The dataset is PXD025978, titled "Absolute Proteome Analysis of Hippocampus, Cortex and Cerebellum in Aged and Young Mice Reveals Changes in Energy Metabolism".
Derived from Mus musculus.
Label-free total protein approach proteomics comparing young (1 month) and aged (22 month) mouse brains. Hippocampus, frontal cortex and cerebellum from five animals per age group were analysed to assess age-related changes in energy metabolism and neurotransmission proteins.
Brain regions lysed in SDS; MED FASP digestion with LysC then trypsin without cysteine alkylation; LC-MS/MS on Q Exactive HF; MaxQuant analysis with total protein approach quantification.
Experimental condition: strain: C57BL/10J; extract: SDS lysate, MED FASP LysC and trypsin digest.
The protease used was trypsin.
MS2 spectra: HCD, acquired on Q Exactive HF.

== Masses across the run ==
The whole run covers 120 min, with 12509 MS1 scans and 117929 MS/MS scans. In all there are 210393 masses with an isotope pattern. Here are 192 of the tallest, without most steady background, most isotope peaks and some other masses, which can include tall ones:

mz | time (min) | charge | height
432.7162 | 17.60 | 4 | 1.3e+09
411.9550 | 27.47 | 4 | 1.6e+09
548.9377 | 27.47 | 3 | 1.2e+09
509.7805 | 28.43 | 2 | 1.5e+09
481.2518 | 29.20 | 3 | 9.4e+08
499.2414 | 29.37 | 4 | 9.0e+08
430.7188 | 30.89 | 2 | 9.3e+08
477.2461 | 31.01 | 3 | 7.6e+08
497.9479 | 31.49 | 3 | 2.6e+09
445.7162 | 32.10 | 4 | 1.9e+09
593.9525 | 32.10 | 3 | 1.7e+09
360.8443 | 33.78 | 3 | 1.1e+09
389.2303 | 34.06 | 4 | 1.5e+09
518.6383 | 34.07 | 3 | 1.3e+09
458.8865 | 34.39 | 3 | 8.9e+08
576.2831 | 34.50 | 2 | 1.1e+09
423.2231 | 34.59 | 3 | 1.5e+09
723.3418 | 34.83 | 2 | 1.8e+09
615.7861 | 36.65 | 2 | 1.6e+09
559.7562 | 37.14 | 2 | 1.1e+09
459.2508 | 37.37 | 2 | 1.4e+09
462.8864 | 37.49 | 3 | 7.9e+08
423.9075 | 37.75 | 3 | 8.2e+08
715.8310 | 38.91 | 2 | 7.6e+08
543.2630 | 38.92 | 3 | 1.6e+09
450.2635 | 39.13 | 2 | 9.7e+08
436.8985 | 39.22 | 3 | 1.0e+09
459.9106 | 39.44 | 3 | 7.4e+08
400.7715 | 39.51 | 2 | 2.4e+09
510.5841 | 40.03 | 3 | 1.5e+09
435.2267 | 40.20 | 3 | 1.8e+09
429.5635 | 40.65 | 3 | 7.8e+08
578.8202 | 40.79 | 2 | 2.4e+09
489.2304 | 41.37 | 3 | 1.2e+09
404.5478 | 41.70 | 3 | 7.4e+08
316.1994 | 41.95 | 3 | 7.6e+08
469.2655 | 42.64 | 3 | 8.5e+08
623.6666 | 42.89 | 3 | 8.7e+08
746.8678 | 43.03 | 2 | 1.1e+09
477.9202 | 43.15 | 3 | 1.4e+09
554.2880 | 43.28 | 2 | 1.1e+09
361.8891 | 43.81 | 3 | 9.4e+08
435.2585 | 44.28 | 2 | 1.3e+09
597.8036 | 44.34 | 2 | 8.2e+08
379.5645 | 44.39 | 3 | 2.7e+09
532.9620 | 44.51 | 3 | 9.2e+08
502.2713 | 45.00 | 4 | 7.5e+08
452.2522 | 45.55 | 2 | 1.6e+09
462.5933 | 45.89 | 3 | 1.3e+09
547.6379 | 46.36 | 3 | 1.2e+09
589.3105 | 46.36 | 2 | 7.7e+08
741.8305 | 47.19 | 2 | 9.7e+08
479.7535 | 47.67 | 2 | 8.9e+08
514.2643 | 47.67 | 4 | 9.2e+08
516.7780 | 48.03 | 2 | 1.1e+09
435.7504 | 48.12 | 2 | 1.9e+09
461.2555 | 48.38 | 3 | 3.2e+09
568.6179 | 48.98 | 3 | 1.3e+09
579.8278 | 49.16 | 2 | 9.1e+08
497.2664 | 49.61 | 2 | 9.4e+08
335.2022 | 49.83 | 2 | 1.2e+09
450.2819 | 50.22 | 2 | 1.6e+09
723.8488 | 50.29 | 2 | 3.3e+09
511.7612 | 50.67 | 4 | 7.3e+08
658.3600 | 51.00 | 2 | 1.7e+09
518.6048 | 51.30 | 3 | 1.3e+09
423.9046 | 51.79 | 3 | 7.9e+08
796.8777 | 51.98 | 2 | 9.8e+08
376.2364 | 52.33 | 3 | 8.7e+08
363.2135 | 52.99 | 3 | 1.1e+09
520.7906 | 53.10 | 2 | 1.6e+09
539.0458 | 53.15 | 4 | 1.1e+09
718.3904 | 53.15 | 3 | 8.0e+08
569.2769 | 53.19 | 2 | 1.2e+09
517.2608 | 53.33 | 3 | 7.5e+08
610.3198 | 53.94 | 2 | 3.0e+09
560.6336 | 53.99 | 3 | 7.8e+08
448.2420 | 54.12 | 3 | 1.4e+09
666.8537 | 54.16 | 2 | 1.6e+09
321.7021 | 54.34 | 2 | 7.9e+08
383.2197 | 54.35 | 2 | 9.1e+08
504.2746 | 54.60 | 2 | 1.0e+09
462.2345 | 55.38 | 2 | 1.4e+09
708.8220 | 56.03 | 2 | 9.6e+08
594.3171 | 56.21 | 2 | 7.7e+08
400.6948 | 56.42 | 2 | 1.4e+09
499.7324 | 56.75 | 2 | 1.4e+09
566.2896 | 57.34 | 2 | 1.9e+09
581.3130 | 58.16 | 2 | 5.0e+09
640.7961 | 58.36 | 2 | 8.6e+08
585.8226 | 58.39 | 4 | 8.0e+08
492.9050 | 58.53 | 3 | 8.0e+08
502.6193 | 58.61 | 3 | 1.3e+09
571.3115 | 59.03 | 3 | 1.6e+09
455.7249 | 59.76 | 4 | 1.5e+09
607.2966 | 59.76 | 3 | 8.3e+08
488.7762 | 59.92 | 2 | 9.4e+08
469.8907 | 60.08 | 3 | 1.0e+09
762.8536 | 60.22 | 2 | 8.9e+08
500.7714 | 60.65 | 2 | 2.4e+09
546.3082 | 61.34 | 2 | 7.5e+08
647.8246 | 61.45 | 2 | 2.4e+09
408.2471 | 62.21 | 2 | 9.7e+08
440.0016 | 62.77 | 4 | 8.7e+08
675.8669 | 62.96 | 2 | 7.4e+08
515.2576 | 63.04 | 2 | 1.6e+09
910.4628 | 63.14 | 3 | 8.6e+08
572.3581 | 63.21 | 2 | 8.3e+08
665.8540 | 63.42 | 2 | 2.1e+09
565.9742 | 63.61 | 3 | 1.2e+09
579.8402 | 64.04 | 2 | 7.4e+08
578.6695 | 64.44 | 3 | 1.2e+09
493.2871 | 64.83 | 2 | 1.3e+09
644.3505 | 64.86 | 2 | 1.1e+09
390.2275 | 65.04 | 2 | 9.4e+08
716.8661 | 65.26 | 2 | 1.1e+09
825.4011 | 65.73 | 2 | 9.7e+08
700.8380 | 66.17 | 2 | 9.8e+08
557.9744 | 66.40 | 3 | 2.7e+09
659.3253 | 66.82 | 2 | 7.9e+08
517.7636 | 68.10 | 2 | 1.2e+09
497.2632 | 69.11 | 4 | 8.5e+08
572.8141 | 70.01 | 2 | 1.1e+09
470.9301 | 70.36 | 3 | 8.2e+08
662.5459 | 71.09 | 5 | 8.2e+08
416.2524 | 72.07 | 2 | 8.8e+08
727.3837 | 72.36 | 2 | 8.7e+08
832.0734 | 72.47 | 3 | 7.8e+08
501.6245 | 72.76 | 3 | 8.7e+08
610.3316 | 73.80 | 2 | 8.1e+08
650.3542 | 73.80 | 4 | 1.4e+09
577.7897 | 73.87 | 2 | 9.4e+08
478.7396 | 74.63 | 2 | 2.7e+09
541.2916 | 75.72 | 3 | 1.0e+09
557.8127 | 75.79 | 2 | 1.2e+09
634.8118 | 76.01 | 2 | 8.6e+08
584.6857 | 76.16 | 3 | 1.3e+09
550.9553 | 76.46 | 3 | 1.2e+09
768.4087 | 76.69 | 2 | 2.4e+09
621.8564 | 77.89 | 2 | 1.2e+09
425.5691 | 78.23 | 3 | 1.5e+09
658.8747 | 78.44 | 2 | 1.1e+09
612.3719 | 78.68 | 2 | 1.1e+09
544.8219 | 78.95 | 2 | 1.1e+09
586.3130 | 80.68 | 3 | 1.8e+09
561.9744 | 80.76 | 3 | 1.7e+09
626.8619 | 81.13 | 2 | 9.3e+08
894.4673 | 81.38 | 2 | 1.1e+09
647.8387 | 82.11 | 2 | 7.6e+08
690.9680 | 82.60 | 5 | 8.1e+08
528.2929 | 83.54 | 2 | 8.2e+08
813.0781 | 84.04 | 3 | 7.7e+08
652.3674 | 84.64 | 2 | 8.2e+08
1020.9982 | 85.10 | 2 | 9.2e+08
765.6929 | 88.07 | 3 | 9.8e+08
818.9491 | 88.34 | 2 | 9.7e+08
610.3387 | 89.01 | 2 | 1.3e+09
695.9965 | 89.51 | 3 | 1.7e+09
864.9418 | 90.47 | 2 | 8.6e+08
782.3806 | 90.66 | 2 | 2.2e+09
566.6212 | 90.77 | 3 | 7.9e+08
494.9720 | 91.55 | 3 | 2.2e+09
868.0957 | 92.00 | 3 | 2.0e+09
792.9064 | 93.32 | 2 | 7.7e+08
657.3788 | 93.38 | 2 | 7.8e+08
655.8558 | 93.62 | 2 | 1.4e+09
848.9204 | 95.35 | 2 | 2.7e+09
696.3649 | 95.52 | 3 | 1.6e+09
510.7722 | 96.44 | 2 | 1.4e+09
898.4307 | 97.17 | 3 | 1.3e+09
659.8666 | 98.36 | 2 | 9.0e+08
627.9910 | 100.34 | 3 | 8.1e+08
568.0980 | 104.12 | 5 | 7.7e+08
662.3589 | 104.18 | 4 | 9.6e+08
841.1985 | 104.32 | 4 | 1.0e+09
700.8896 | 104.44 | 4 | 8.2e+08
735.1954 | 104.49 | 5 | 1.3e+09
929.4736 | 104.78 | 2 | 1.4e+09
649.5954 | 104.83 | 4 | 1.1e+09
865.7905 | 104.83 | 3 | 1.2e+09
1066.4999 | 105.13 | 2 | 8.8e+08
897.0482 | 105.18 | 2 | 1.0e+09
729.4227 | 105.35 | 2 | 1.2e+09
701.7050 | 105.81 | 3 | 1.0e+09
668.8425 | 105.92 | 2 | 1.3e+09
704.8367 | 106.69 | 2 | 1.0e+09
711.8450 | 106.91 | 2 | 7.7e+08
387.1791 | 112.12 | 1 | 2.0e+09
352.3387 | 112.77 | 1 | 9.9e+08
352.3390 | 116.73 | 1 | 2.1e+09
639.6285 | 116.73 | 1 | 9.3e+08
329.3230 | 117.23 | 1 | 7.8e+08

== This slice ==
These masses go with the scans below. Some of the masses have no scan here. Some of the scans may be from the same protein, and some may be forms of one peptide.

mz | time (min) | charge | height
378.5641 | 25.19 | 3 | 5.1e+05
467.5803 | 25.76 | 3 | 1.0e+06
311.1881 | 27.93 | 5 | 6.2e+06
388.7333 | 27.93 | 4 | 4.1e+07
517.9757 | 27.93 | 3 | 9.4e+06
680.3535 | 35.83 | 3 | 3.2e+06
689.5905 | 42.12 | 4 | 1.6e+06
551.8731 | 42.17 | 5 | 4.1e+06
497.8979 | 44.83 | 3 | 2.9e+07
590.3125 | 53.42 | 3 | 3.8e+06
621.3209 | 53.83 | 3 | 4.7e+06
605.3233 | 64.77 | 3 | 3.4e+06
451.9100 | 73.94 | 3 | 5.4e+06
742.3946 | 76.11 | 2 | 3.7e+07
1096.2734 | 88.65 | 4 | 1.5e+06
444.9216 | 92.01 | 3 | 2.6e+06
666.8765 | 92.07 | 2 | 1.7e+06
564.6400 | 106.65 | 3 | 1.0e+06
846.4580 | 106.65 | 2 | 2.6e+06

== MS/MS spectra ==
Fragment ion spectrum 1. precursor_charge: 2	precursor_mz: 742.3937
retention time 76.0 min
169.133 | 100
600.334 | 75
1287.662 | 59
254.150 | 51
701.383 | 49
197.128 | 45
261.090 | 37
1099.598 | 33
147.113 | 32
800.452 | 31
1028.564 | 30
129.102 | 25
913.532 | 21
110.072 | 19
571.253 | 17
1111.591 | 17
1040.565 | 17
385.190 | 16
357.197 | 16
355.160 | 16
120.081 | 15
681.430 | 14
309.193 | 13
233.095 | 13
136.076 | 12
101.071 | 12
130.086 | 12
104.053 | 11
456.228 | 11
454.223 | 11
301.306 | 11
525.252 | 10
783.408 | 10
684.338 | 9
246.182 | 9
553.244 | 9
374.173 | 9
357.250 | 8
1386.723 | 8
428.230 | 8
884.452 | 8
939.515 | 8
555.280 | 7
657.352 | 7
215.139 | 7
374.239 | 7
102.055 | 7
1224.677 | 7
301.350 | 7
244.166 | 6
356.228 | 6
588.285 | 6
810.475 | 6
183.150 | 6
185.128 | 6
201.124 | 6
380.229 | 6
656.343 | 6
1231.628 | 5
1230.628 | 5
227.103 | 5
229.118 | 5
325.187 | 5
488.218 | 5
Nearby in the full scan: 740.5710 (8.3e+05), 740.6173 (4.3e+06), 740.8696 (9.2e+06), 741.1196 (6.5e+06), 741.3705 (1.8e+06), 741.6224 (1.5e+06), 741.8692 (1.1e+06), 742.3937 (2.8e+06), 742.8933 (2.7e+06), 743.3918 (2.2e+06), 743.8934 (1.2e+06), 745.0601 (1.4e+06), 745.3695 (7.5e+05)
Sequence: PVGMADLVTPEQVK
How sure: 99%
What each peak is:
- 101.071: imm. Q
- 102.055: imm. E
- 104.053: imm. M
- 129.102: y1-H2O
- 130.086: y1-NH3
- 147.113: y1
- 169.133: a2
- 197.128: b2
- 201.124: internal-VT
- 227.103: internal-PE
- 229.118: internal-DL
- 246.182: y2
- 254.150: b3
- 355.160: internal-PEQ
- 356.228: y3-H2O
- 357.197: a4
- 374.239: y3
- 385.190: b4
- 428.230: a5
- 456.228: b5
- 553.244: b6-H2O
- 571.253: b6
- 600.334: y5
- 656.343: a7
- 684.338: b7
- 701.383: y6
- 783.408: b8
- 800.452: y7
- 884.452: b9
- 913.532: y8
- 1028.564: y9
- 1099.598: y10
- 1230.628: y11
- 1231.628: y11 isotope
- 1287.662: y12
- 1386.723: y13

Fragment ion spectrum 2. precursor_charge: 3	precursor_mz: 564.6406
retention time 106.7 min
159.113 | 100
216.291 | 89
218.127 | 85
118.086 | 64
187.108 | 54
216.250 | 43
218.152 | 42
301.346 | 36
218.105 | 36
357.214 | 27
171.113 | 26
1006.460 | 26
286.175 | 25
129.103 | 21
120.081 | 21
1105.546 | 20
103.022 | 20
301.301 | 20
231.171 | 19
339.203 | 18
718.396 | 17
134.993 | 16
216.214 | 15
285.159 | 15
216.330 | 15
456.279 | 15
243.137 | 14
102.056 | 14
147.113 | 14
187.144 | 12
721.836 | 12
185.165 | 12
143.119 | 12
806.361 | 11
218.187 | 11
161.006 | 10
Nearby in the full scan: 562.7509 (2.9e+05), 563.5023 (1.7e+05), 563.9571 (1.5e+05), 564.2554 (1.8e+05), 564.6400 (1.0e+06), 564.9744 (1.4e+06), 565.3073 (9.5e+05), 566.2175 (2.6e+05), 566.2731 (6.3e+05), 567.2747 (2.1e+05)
Sequence: SVVAVLEEFMREALV
How sure: 99%
What each peak is:
- 102.056: imm. E
- 118.086: y1
- 120.081: imm. F
- 159.113: a2
- 187.108: b2
- 231.171: y2
- 286.175: b3
- 339.203: b4-H2O
- 357.214: b4
- 456.279: b5
- 718.396: y6
- 1105.546: b10

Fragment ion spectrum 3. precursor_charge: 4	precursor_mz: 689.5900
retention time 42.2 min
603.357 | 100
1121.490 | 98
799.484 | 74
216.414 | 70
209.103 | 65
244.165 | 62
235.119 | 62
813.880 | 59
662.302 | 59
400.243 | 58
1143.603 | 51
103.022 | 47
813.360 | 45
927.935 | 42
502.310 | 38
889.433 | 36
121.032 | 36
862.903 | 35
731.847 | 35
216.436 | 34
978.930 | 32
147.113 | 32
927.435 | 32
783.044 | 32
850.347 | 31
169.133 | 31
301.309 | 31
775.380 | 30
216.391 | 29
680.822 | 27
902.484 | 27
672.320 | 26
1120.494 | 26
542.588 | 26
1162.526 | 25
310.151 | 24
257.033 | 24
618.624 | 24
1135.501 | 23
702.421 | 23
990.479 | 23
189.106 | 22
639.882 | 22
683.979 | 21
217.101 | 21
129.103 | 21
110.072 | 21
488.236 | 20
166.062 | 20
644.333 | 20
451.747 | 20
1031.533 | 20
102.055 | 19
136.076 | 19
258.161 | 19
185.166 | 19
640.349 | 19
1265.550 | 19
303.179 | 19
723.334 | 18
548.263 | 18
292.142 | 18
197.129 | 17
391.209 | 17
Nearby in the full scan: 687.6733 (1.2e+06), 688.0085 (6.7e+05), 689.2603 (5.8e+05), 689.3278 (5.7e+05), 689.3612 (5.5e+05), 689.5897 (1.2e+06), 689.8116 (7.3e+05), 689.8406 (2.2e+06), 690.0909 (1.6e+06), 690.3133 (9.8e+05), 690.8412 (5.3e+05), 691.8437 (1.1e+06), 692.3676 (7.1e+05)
Sequence: AHTVPAHQDRAYDYVECPVTGARAK
How sure: 99%
What each peak is:
- 102.055: imm. E
- 110.072: imm. H
- 129.103: y1-H2O
- 136.076: imm. Y
- 147.113: y1
- 209.103: b2
- 292.142: b3-H2O
- 310.151: b3
- 391.209: b4-H2O
- 400.243: y8^2+
- 451.747: y9^2+
- 488.236: b13^3+
- 502.310: y5
- 542.588: b14^3+
- 548.263: y15^3+
- 603.357: y6
- 618.624: b16^3+
- 702.421: y7
- 723.334: b13-NH3^2+
- 731.847: b13^2+
- 783.044: y21^3+
- 799.484: y8
- 862.903: b15^2+
- 902.484: y9
- 927.435: b16^2+
- 927.935: b16^2+ isotope
- 978.930: b17^2+
- 1031.533: y10

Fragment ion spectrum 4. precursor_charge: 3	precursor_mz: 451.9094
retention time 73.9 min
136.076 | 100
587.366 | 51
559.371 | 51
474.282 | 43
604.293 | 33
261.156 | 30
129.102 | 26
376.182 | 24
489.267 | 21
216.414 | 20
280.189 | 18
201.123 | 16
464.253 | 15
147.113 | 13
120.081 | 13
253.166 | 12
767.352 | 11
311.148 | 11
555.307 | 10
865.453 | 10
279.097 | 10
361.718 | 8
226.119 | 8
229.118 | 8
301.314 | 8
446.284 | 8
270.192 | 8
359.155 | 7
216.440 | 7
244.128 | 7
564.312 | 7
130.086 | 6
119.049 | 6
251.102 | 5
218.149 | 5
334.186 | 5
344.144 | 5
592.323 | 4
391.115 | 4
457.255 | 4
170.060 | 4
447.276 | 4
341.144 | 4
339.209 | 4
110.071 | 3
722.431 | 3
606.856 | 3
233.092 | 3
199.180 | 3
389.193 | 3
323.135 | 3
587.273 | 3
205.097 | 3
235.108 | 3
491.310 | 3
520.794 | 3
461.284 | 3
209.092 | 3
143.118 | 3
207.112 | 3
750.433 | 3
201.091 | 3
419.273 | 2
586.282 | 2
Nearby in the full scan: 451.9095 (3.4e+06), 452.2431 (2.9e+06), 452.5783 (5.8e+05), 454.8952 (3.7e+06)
Sequence: LRFGIYDIDNK
How sure: 99%
What each peak is:
- 120.081: imm. F
- 129.102: y1-H2O
- 130.086: y1-NH3
- 136.076: imm. Y
- 147.113: y1
- 201.123: internal-DI-CO
- 205.097: internal-FG
- 229.118: internal-DI
- 244.128: y2-NH3
- 251.102: internal-YD-CO
- 253.166: b2-NH3
- 261.156: y2
- 270.192: b2
- 279.097: internal-YD
- 344.144: internal-DID
- 359.155: y3-NH3
- 376.182: y3
- 446.284: a4
- 457.255: b4-NH3
- 474.282: b4
- 489.267: y4
- 559.371: a5
- 586.282: y5-H2O
- 587.366: b5
- 604.293: y5
- 722.431: a6
- 750.433: b6
- 767.352: y6
- 865.453: b7

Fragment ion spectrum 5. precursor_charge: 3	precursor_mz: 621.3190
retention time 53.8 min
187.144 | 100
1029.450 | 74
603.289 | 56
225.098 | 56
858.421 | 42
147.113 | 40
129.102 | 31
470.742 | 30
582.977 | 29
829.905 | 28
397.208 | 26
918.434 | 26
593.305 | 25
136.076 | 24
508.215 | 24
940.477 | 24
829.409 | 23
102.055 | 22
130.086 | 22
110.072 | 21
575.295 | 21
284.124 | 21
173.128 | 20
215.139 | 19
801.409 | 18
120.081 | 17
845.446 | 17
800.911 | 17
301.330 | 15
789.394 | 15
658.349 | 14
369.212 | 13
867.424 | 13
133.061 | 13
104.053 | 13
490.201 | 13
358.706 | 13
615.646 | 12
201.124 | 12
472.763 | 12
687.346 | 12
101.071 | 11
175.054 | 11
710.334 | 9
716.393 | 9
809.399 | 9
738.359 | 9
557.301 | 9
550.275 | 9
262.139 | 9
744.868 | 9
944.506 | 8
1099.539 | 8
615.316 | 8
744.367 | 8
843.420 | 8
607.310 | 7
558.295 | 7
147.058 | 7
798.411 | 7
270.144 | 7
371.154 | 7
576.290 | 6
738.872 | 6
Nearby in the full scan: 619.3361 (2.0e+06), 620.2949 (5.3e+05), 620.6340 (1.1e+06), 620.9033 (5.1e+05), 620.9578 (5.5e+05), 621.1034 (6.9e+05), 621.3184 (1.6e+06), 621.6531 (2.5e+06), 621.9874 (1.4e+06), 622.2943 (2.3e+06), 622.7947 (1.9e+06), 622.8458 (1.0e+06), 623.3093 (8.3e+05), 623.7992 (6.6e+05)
Sequence: DSRVVTMEVEARNLDK
How sure: 99%
What each peak is:
- 102.055: imm. E
- 104.053: imm. M
- 129.102: y1-H2O
- 130.086: y1-NH3
- 147.113: y1
- 262.139: y2
- 358.706: y6^2+
- 472.763: y8^2+
- 557.301: b5
- 582.977: y15^3+
- 615.316: precursor-H2O^3+
- 615.646: precursor-NH3^3+
- 658.349: b6
- 687.346: b12^2+
- 716.393: y6
- 744.367: b13^2+
- 744.868: b13^2+ isotope
- 789.394: b7
- 800.911: b14^2+
- 801.409: b14^2+ isotope
- 845.446: y7
- 858.421: b15^2+
- 918.434: b8
- 944.506: y8

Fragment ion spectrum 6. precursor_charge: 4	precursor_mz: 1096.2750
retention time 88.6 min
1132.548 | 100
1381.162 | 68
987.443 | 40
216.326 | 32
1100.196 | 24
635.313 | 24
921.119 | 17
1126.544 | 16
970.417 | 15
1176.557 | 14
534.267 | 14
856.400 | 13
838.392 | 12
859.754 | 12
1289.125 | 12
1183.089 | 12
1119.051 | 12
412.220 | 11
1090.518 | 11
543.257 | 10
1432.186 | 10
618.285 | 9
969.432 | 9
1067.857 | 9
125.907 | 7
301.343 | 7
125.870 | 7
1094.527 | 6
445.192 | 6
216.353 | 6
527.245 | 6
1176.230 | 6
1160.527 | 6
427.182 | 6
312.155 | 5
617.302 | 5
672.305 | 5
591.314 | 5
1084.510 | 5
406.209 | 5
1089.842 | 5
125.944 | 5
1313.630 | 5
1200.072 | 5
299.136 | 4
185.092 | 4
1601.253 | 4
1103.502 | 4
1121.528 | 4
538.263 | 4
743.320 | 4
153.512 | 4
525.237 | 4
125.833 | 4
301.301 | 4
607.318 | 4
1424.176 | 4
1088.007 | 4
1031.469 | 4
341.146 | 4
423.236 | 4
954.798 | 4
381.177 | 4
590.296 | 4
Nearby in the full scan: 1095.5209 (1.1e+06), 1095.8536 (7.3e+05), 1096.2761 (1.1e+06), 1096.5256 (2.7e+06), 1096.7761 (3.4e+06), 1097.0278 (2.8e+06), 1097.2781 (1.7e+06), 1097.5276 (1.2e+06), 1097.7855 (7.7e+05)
Sequence: ESLDPSNLMPPPNQTPSPDQPFTLSTSREESSIPRADSEK
How sure: 90%
What each peak is:
- 185.092: internal-PS
- 299.136: internal-PSN
- 312.155: b3-H2O
- 341.146: internal-PDQ
- 406.209: internal-PPPN
- 412.220: internal-PSNL
- 427.182: b4-H2O
- 445.192: b4
- 534.267: internal-PPPNQ
- 538.263: internal-PPNQT
- 543.257: internal-PSNLM
- 635.313: internal-PPPNQT
- 743.320: b7
- 838.392: b8-H2O
- 856.400: b8
- 859.754: y23^3+
- 921.119: y25^3+
- 954.798: y26^3+
- 969.432: b9-H2O
- 970.417: b9-NH3
- 987.443: b9
- 1067.857: y29^3+
- 1084.510: b10
- 1100.196: y30^3+
- 1119.051: y20^2+
- 1132.548: y31^3+
- 1176.230: y32^3+
- 1176.557: y32^3+ isotope
- 1183.089: y21^2+
- 1289.125: y23^2+
- 1381.162: y25^2+
- 1601.253: y29^2+

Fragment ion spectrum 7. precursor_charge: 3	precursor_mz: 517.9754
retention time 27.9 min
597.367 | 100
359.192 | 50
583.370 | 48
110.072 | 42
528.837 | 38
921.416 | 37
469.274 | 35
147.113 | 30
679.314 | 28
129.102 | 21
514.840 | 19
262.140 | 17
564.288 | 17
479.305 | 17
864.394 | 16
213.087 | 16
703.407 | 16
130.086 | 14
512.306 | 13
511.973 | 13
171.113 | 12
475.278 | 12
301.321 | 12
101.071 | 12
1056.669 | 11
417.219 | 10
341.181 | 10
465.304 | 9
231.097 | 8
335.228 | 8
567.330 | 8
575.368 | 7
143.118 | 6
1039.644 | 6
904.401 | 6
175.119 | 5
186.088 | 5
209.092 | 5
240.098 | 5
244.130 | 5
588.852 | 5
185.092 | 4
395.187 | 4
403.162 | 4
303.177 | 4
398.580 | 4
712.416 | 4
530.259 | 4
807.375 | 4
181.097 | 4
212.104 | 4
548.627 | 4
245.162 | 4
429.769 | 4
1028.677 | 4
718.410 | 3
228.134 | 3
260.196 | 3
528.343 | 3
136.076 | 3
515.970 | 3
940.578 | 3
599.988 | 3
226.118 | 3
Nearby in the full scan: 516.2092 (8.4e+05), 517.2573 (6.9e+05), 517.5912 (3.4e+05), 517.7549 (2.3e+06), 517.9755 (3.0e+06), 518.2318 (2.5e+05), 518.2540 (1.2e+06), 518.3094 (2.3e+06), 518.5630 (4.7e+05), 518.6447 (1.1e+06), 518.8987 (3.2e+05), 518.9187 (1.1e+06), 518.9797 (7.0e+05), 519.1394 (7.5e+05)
Sequence: VYRRAVLVVHPDK
How sure: 99%
What each peak is:
- 110.072: imm. H
- 129.102: y1-H2O
- 130.086: y1-NH3
- 136.076: imm. Y
- 147.113: y1
- 185.092: internal-PD-CO
- 213.087: internal-PD
- 244.130: y2-H2O
- 262.140: y2
- 341.181: y3-H2O
- 359.192: y3
- 429.769: b7^2+
- 479.305: b8^2+
- 511.973: precursor-H2O^3+
- 512.306: precursor-H2O^3+ isotope
- 528.837: b9^2+
- 588.852: b10-NH3^2+
- 597.367: b10^2+
- 703.407: b12^2+
- 718.410: y12-NH3^2+
- 940.578: b8-NH3
- 1028.677: a9
- 1039.644: b9-NH3
- 1056.669: b9
Apparently also in the isolation window: LGGQDFNQR/2 at m/z 517.75, with b2 171.113, y1 175.119, b3 228.134, y2 303.177, y3 417.219, y4 564.288, y5 679.314, y6 807.375, y7 864.394, y8 921.416

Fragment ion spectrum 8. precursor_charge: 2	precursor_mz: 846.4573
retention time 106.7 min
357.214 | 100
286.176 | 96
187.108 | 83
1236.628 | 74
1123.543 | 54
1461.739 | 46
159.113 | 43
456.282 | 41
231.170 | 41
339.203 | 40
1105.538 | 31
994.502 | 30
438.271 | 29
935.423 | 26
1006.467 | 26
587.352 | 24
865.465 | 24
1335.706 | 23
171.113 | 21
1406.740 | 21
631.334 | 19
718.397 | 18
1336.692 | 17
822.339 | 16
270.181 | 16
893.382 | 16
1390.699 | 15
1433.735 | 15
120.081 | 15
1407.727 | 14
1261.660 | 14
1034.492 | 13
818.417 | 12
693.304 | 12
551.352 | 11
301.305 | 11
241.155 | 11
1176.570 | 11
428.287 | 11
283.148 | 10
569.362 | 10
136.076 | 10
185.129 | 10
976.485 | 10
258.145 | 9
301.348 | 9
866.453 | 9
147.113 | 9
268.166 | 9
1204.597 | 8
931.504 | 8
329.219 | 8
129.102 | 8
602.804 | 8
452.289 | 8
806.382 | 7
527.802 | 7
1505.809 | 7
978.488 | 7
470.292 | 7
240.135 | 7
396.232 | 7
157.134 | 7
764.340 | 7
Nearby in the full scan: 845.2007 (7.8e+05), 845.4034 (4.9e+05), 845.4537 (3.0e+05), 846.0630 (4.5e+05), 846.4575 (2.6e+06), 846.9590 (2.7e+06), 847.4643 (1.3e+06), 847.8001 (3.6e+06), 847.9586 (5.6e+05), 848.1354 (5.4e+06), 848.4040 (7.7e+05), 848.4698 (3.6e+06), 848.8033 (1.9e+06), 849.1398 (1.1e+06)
The same neutral mass as scan 2, in a different charge state and at about the same time. Recurring here: that scan's b2, b3, b4, b5, y2 and y6.
Sequence: SVVAVLEEFMREALV
How sure: 99%
What each peak is:
- 120.081: imm. F
- 157.134: internal-AL-CO
- 159.113: a2
- 171.113: internal-VA
- 185.129: internal-AL
- 187.108: b2
- 231.170: y2
- 268.166: b3-H2O
- 270.181: internal-VVA
- 286.176: b3
- 329.219: a4
- 339.203: b4-H2O
- 357.214: b4
- 428.287: a5
- 438.271: b5-H2O
- 456.282: b5
- 551.352: b6-H2O
- 569.362: b6
- 587.352: y5
- 631.334: b11^2+
- 718.397: y6
- 865.465: y7
- 976.485: y8-H2O
- 994.502: y8
- 1123.543: y9
- 1236.628: y10
- 1261.660: b11
- 1335.706: y11
- 1390.699: b12
- 1406.740: y12
- 1461.739: b13
- 1505.809: y13

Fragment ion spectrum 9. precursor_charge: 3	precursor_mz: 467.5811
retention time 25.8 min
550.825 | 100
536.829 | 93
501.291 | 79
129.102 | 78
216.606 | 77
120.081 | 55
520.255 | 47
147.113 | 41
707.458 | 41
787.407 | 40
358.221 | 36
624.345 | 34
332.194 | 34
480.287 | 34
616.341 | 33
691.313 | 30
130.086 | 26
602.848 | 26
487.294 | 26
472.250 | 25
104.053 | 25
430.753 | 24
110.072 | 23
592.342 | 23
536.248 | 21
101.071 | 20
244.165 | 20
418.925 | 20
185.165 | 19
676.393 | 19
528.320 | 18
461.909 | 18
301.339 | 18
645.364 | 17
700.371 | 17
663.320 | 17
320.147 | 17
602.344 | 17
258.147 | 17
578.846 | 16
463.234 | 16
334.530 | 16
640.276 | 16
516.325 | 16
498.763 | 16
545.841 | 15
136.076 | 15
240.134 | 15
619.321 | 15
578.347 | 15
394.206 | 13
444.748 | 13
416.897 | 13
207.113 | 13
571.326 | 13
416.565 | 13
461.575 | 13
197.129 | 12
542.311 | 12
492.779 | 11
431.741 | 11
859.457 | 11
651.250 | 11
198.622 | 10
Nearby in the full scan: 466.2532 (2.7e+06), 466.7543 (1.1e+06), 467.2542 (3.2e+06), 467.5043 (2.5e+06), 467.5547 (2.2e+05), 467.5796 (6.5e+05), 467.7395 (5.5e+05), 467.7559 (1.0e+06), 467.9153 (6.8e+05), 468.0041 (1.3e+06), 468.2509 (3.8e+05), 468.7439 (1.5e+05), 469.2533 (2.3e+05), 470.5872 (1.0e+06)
Sequence: QLYHDVENVRK
How sure: 90%
What each peak is:
- 101.071: a1
- 110.072: imm. H
- 129.102: y1-H2O
- 130.086: y1-NH3
- 136.076: imm. Y
- 147.113: y1
- 320.147: b5-H2O^2+
- 461.575: precursor-H2O^3+
- 461.909: precursor-NH3^3+
- 498.763: y8^2+
- 516.325: y4
- 640.276: b5-NH3
- 645.364: y5
- 859.457: y7

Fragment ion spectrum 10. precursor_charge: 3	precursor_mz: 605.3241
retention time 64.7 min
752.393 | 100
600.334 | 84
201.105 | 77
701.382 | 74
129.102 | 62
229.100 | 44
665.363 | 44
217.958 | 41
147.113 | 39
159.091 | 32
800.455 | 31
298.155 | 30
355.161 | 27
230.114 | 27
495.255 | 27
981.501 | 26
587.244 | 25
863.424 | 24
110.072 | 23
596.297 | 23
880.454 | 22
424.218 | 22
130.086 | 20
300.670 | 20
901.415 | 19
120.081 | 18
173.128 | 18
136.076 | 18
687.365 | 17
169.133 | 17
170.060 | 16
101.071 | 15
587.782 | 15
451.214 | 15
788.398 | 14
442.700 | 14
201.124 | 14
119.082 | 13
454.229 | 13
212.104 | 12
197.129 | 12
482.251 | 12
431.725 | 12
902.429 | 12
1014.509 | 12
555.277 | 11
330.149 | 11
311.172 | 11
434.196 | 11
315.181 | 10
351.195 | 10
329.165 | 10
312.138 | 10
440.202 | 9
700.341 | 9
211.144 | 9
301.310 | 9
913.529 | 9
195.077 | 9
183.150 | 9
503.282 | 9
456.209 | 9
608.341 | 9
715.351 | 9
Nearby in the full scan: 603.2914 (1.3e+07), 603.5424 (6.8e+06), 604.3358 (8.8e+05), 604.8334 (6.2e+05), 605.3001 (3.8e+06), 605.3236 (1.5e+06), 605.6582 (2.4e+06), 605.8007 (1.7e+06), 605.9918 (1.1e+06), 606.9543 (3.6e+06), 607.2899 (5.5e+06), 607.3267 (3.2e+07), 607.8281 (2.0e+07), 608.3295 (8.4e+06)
Against scan 1, the neutral mass is about 330.18 Da heavier. Recurring here: that scan's y1, y5, y6, y7 and y8. Moved by the same mass: scan 1's b4 to 715.351 (b6 here), b6 to 901.415 (b8 here), b7 to 1014.509 (b9 here).
Sequence: WKPVGM[+15.9949]ADLVTPEQVK
How sure: 99%
What each peak is:
- 101.071: imm. Q
- 129.102: y1-H2O
- 130.086: y1-NH3
- 147.113: y1
- 159.091: imm. W
- 298.155: b2-NH3
- 300.670: y5^2+
- 315.181: b2
- 351.195: y6^2+
- 355.161: internal-PEQ
- 442.700: b8-NH3^2+
- 451.214: b8^2+
- 454.229: internal-PEQV
- 456.209: internal-TPEQ
- 503.282: y4
- 587.244: internal-PVGM[+15.9949]AD
- 600.334: y5
- 687.365: a6
- 701.382: y6
- 715.351: b6
- 800.455: y7
- 901.415: b8
- 913.529: y8
- 1014.509: b9

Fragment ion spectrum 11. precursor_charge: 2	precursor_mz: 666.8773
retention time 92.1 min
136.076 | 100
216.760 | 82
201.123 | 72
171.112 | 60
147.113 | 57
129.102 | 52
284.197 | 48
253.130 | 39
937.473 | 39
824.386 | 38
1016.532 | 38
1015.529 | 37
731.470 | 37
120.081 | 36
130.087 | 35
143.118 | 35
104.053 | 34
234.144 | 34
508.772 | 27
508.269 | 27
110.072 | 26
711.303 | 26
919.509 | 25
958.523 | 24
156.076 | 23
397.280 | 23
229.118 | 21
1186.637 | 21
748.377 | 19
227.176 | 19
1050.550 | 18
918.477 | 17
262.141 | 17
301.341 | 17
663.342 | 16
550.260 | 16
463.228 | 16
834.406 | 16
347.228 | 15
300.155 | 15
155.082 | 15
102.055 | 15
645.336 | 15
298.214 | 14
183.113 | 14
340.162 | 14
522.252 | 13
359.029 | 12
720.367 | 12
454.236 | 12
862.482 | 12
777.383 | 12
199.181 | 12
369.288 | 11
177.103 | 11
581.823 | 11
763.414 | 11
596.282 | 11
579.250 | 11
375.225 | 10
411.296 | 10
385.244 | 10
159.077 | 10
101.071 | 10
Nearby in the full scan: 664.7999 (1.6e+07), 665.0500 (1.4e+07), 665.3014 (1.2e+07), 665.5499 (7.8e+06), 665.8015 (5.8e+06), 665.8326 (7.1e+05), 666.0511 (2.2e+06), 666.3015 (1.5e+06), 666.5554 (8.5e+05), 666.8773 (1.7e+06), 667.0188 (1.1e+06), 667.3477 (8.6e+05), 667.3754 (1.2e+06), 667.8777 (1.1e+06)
Sequence: GLELFRLELDK
How sure: 95%
What each peak is:
- 102.055: imm. E
- 120.081: imm. F
- 129.102: y1-H2O
- 130.087: y1-NH3
- 143.118: a2
- 147.113: y1
- 171.112: b2
- 262.141: y2
- 300.155: b3
- 375.225: y3
- 581.823: y9^2+
- 958.523: b8
- 1186.637: b10

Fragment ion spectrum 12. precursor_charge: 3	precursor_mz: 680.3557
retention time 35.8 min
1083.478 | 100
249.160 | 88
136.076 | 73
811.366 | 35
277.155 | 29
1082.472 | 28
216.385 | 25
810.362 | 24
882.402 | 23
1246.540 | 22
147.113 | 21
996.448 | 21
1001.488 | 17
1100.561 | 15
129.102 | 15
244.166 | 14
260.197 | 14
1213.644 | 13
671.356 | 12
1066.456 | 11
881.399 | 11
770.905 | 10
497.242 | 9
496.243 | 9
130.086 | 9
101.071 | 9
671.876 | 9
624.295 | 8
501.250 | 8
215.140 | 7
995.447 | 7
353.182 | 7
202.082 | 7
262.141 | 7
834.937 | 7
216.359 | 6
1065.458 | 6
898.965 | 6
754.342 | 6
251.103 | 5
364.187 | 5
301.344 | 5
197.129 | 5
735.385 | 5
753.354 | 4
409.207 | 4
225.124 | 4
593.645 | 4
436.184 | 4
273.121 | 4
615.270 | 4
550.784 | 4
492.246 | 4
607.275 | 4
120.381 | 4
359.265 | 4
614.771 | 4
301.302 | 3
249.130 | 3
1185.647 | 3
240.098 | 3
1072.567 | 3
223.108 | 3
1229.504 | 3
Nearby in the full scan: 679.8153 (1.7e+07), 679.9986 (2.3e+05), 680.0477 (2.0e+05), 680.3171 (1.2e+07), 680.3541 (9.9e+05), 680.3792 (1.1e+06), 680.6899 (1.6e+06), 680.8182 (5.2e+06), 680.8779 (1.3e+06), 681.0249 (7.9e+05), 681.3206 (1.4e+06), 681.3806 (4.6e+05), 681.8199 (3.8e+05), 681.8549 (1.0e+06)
Sequence: unknown

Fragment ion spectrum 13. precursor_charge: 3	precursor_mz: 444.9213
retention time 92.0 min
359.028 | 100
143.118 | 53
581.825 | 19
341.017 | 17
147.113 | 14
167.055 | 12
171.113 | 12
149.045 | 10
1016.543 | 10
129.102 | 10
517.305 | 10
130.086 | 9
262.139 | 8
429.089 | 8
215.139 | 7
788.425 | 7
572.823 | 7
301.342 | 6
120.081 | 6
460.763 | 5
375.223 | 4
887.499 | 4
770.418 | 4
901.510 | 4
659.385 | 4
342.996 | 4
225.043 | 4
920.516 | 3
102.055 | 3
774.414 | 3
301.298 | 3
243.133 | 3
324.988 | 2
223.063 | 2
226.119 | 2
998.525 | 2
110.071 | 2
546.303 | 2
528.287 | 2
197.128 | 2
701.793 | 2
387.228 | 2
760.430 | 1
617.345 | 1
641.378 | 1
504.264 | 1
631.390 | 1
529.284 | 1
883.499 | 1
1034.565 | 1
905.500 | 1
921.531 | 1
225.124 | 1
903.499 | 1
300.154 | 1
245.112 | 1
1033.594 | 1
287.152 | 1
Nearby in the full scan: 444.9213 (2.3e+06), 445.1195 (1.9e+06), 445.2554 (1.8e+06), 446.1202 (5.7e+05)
The same neutral mass as scan 11, at another charge and at about the same time. Shared peaks include that scan's b2, b3, y1, y2, y3 and y9^2+.
Sequence: GLELFRLELDK
How sure: 99%
What each peak is:
- 102.055: imm. E
- 120.081: imm. F
- 129.102: y1-H2O
- 130.086: y1-NH3
- 143.118: a2
- 147.113: y1
- 171.113: b2
- 245.112: y2-NH3
- 262.139: y2
- 300.154: b3
- 375.223: y3
- 387.228: y6^2+
- 460.763: y7^2+
- 504.264: y4
- 517.305: y8^2+
- 546.303: internal-ELFR
- 572.823: y9-H2O^2+
- 581.825: y9^2+
- 617.345: y5
- 903.499: y7-NH3
- 920.516: y7
- 1033.594: y8

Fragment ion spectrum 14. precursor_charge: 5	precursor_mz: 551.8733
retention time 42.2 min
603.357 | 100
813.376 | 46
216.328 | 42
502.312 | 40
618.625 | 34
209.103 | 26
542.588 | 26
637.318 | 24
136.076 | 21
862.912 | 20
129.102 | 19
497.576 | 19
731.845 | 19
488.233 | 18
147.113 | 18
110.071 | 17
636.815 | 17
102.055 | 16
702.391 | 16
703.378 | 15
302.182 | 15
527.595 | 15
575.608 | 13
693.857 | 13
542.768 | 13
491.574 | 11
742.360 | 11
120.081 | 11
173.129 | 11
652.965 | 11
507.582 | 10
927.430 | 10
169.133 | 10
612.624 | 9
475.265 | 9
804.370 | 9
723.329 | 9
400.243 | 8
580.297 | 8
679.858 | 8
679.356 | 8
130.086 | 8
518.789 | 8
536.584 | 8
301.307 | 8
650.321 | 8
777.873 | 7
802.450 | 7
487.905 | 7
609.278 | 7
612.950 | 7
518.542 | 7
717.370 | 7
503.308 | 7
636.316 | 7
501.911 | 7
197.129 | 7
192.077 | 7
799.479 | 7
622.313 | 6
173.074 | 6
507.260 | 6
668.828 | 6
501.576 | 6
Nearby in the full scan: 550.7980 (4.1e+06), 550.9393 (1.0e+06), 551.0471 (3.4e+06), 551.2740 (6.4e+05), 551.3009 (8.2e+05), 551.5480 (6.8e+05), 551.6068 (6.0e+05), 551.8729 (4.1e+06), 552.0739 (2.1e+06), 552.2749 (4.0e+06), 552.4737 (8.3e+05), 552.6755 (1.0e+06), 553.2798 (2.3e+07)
Same neutral mass as scan 3, at another charge and at about the same time. Recurring here: that scan's b15^2+, b16^2+, b16^3+, y1, y5, y6, y8 and y8^2+.
Sequence: AHTVPAHQDRAYDYVECPVTGARAK
How sure: 90%
What each peak is:
- 102.055: imm. E
- 110.071: imm. H
- 129.102: y1-H2O
- 130.086: y1-NH3
- 136.076: imm. Y
- 147.113: y1
- 169.133: internal-VP-CO
- 197.129: internal-VP
- 209.103: b2
- 302.182: y6^2+
- 400.243: y8^2+
- 488.233: b13^3+
- 502.312: y5
- 507.260: y10-H2O^2+
- 542.588: b14^3+
- 575.608: b15^3+
- 603.357: y6
- 618.625: b16^3+
- 652.965: b17^3+
- 723.329: b13-NH3^2+
- 731.845: b13^2+
- 777.873: y14-NH3^2+
- 799.479: y8
- 804.370: b14-H2O^2+
- 813.376: b14^2+
- 862.912: b15^2+
- 927.430: b16^2+

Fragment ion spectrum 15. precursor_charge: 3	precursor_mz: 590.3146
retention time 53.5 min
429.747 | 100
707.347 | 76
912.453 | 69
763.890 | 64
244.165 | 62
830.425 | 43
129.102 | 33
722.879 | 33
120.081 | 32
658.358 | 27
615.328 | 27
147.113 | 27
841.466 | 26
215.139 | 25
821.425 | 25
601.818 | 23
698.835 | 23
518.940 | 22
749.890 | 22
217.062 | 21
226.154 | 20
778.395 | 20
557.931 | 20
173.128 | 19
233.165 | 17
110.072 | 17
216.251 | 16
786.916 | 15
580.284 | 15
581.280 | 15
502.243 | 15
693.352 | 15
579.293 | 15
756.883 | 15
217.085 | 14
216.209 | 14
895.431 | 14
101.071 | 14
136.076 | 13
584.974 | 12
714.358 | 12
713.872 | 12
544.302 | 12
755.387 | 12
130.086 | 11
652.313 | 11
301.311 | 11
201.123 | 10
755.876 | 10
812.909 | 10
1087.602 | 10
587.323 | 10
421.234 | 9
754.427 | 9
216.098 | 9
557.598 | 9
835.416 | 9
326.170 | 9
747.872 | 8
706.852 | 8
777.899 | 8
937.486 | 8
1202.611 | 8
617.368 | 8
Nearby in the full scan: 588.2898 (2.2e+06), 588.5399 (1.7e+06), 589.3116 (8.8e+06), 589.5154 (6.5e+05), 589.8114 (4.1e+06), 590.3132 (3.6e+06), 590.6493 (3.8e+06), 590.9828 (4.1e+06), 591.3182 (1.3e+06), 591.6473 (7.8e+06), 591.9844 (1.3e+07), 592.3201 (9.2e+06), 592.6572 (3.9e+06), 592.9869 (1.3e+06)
Sequence: unidentified

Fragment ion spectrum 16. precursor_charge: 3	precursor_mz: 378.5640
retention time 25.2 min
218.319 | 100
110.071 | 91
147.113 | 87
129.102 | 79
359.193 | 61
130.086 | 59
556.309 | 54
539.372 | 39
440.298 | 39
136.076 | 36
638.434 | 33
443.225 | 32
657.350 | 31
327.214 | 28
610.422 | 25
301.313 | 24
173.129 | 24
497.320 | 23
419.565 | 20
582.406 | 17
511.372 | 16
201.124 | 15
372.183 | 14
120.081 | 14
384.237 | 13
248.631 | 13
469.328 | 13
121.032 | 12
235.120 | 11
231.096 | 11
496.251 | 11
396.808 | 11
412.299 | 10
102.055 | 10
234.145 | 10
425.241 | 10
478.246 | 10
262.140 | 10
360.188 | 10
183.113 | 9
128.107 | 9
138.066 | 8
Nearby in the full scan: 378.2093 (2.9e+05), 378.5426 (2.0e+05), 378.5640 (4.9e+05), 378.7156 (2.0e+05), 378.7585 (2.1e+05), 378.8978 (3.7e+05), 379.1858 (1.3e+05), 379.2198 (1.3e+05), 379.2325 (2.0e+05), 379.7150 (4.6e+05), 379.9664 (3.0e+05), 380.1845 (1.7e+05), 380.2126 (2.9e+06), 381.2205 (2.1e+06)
Against scan 7, the neutral mass is about 418.23 Da lighter. Recurring here: that scan's y1, y2 and y3. Shifted by that mass: that scan's b9 to 638.434 (b6 here).
Sequence: RAVLVVHPDK
How sure: 99%
What each peak is:
- 110.071: imm. H
- 129.102: y1-H2O
- 130.086: y1-NH3
- 147.113: y1
- 235.120: internal-HP
- 248.631: y4^2+
- 262.140: y2
- 327.214: b3
- 359.193: y3
- 440.298: b4
- 478.246: y4-H2O
- 496.251: y4
- 511.372: a5
- 539.372: b5
- 638.434: b6

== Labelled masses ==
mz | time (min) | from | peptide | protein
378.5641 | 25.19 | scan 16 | RAVLVVHPDK | Dnajc6 (or a close relative)
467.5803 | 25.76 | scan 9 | QLYHDVENVRK | Elmod2
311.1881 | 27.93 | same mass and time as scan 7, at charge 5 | VYRRAVLVVHPDK | Dnajc6
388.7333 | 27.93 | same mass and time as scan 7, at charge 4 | VYRRAVLVVHPDK | Dnajc6
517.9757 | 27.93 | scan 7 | VYRRAVLVVHPDK | Dnajc6
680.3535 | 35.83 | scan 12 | unlabelled | -
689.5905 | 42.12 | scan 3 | AHTVPAHQDRAYDYVECPVTGARAK | Hccs
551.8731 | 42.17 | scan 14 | AHTVPAHQDRAYDYVECPVTGARAK | Hccs
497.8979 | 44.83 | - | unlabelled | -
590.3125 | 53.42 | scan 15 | unlabelled | -
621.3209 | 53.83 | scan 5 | DSRVVTMEVEARNLDK | Cpne1
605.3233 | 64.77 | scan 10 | WKPVGM[+15.9949]ADLVTPEQVK | Dnajc6
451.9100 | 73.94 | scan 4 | LRFGIYDIDNK | Cpne1
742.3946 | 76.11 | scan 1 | PVGMADLVTPEQVK | Dnajc6
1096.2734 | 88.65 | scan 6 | ESLDPSNLMPPPNQTPSPDQPFTLSTSREESSIPRADSEK | Hccs
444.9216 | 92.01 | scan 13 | GLELFRLELDK | Protein Njmu-R1 (Q9CYI0)
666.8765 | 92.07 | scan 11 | GLELFRLELDK | Protein Njmu-R1 (Q9CYI0)
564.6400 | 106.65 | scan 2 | SVVAVLEEFMREALV | Protein Njmu-R1 (Q9CYI0)
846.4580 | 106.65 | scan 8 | SVVAVLEEFMREALV | Protein Njmu-R1 (Q9CYI0)

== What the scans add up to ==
- Scans 1, 7, 10 and 16: 4 peptides of Auxilin (Dnajc6, Q80TZ3). These scans cover residues 876-891 and 893-905 of its 938 residues. 1 of the peptides could also come from a close relative.
- Scans 2, 8, 11 and 13: 2 peptides of Protein Njmu-R1 (Q9CYI0). These scans cover residues 161-171 and 379-393 of its 393 residues.
- Scans 3, 6 and 14: 2 peptides of Holocytochrome c-type synthase (Hccs, P53702). These scans cover residues 54-78 and 81-120 of its 272 residues.
- Scans 4 and 5: 2 peptides of Copine-1 (Cpne1, Q8C166). These scans cover residues 73-83 and 135-150 of its 536 residues.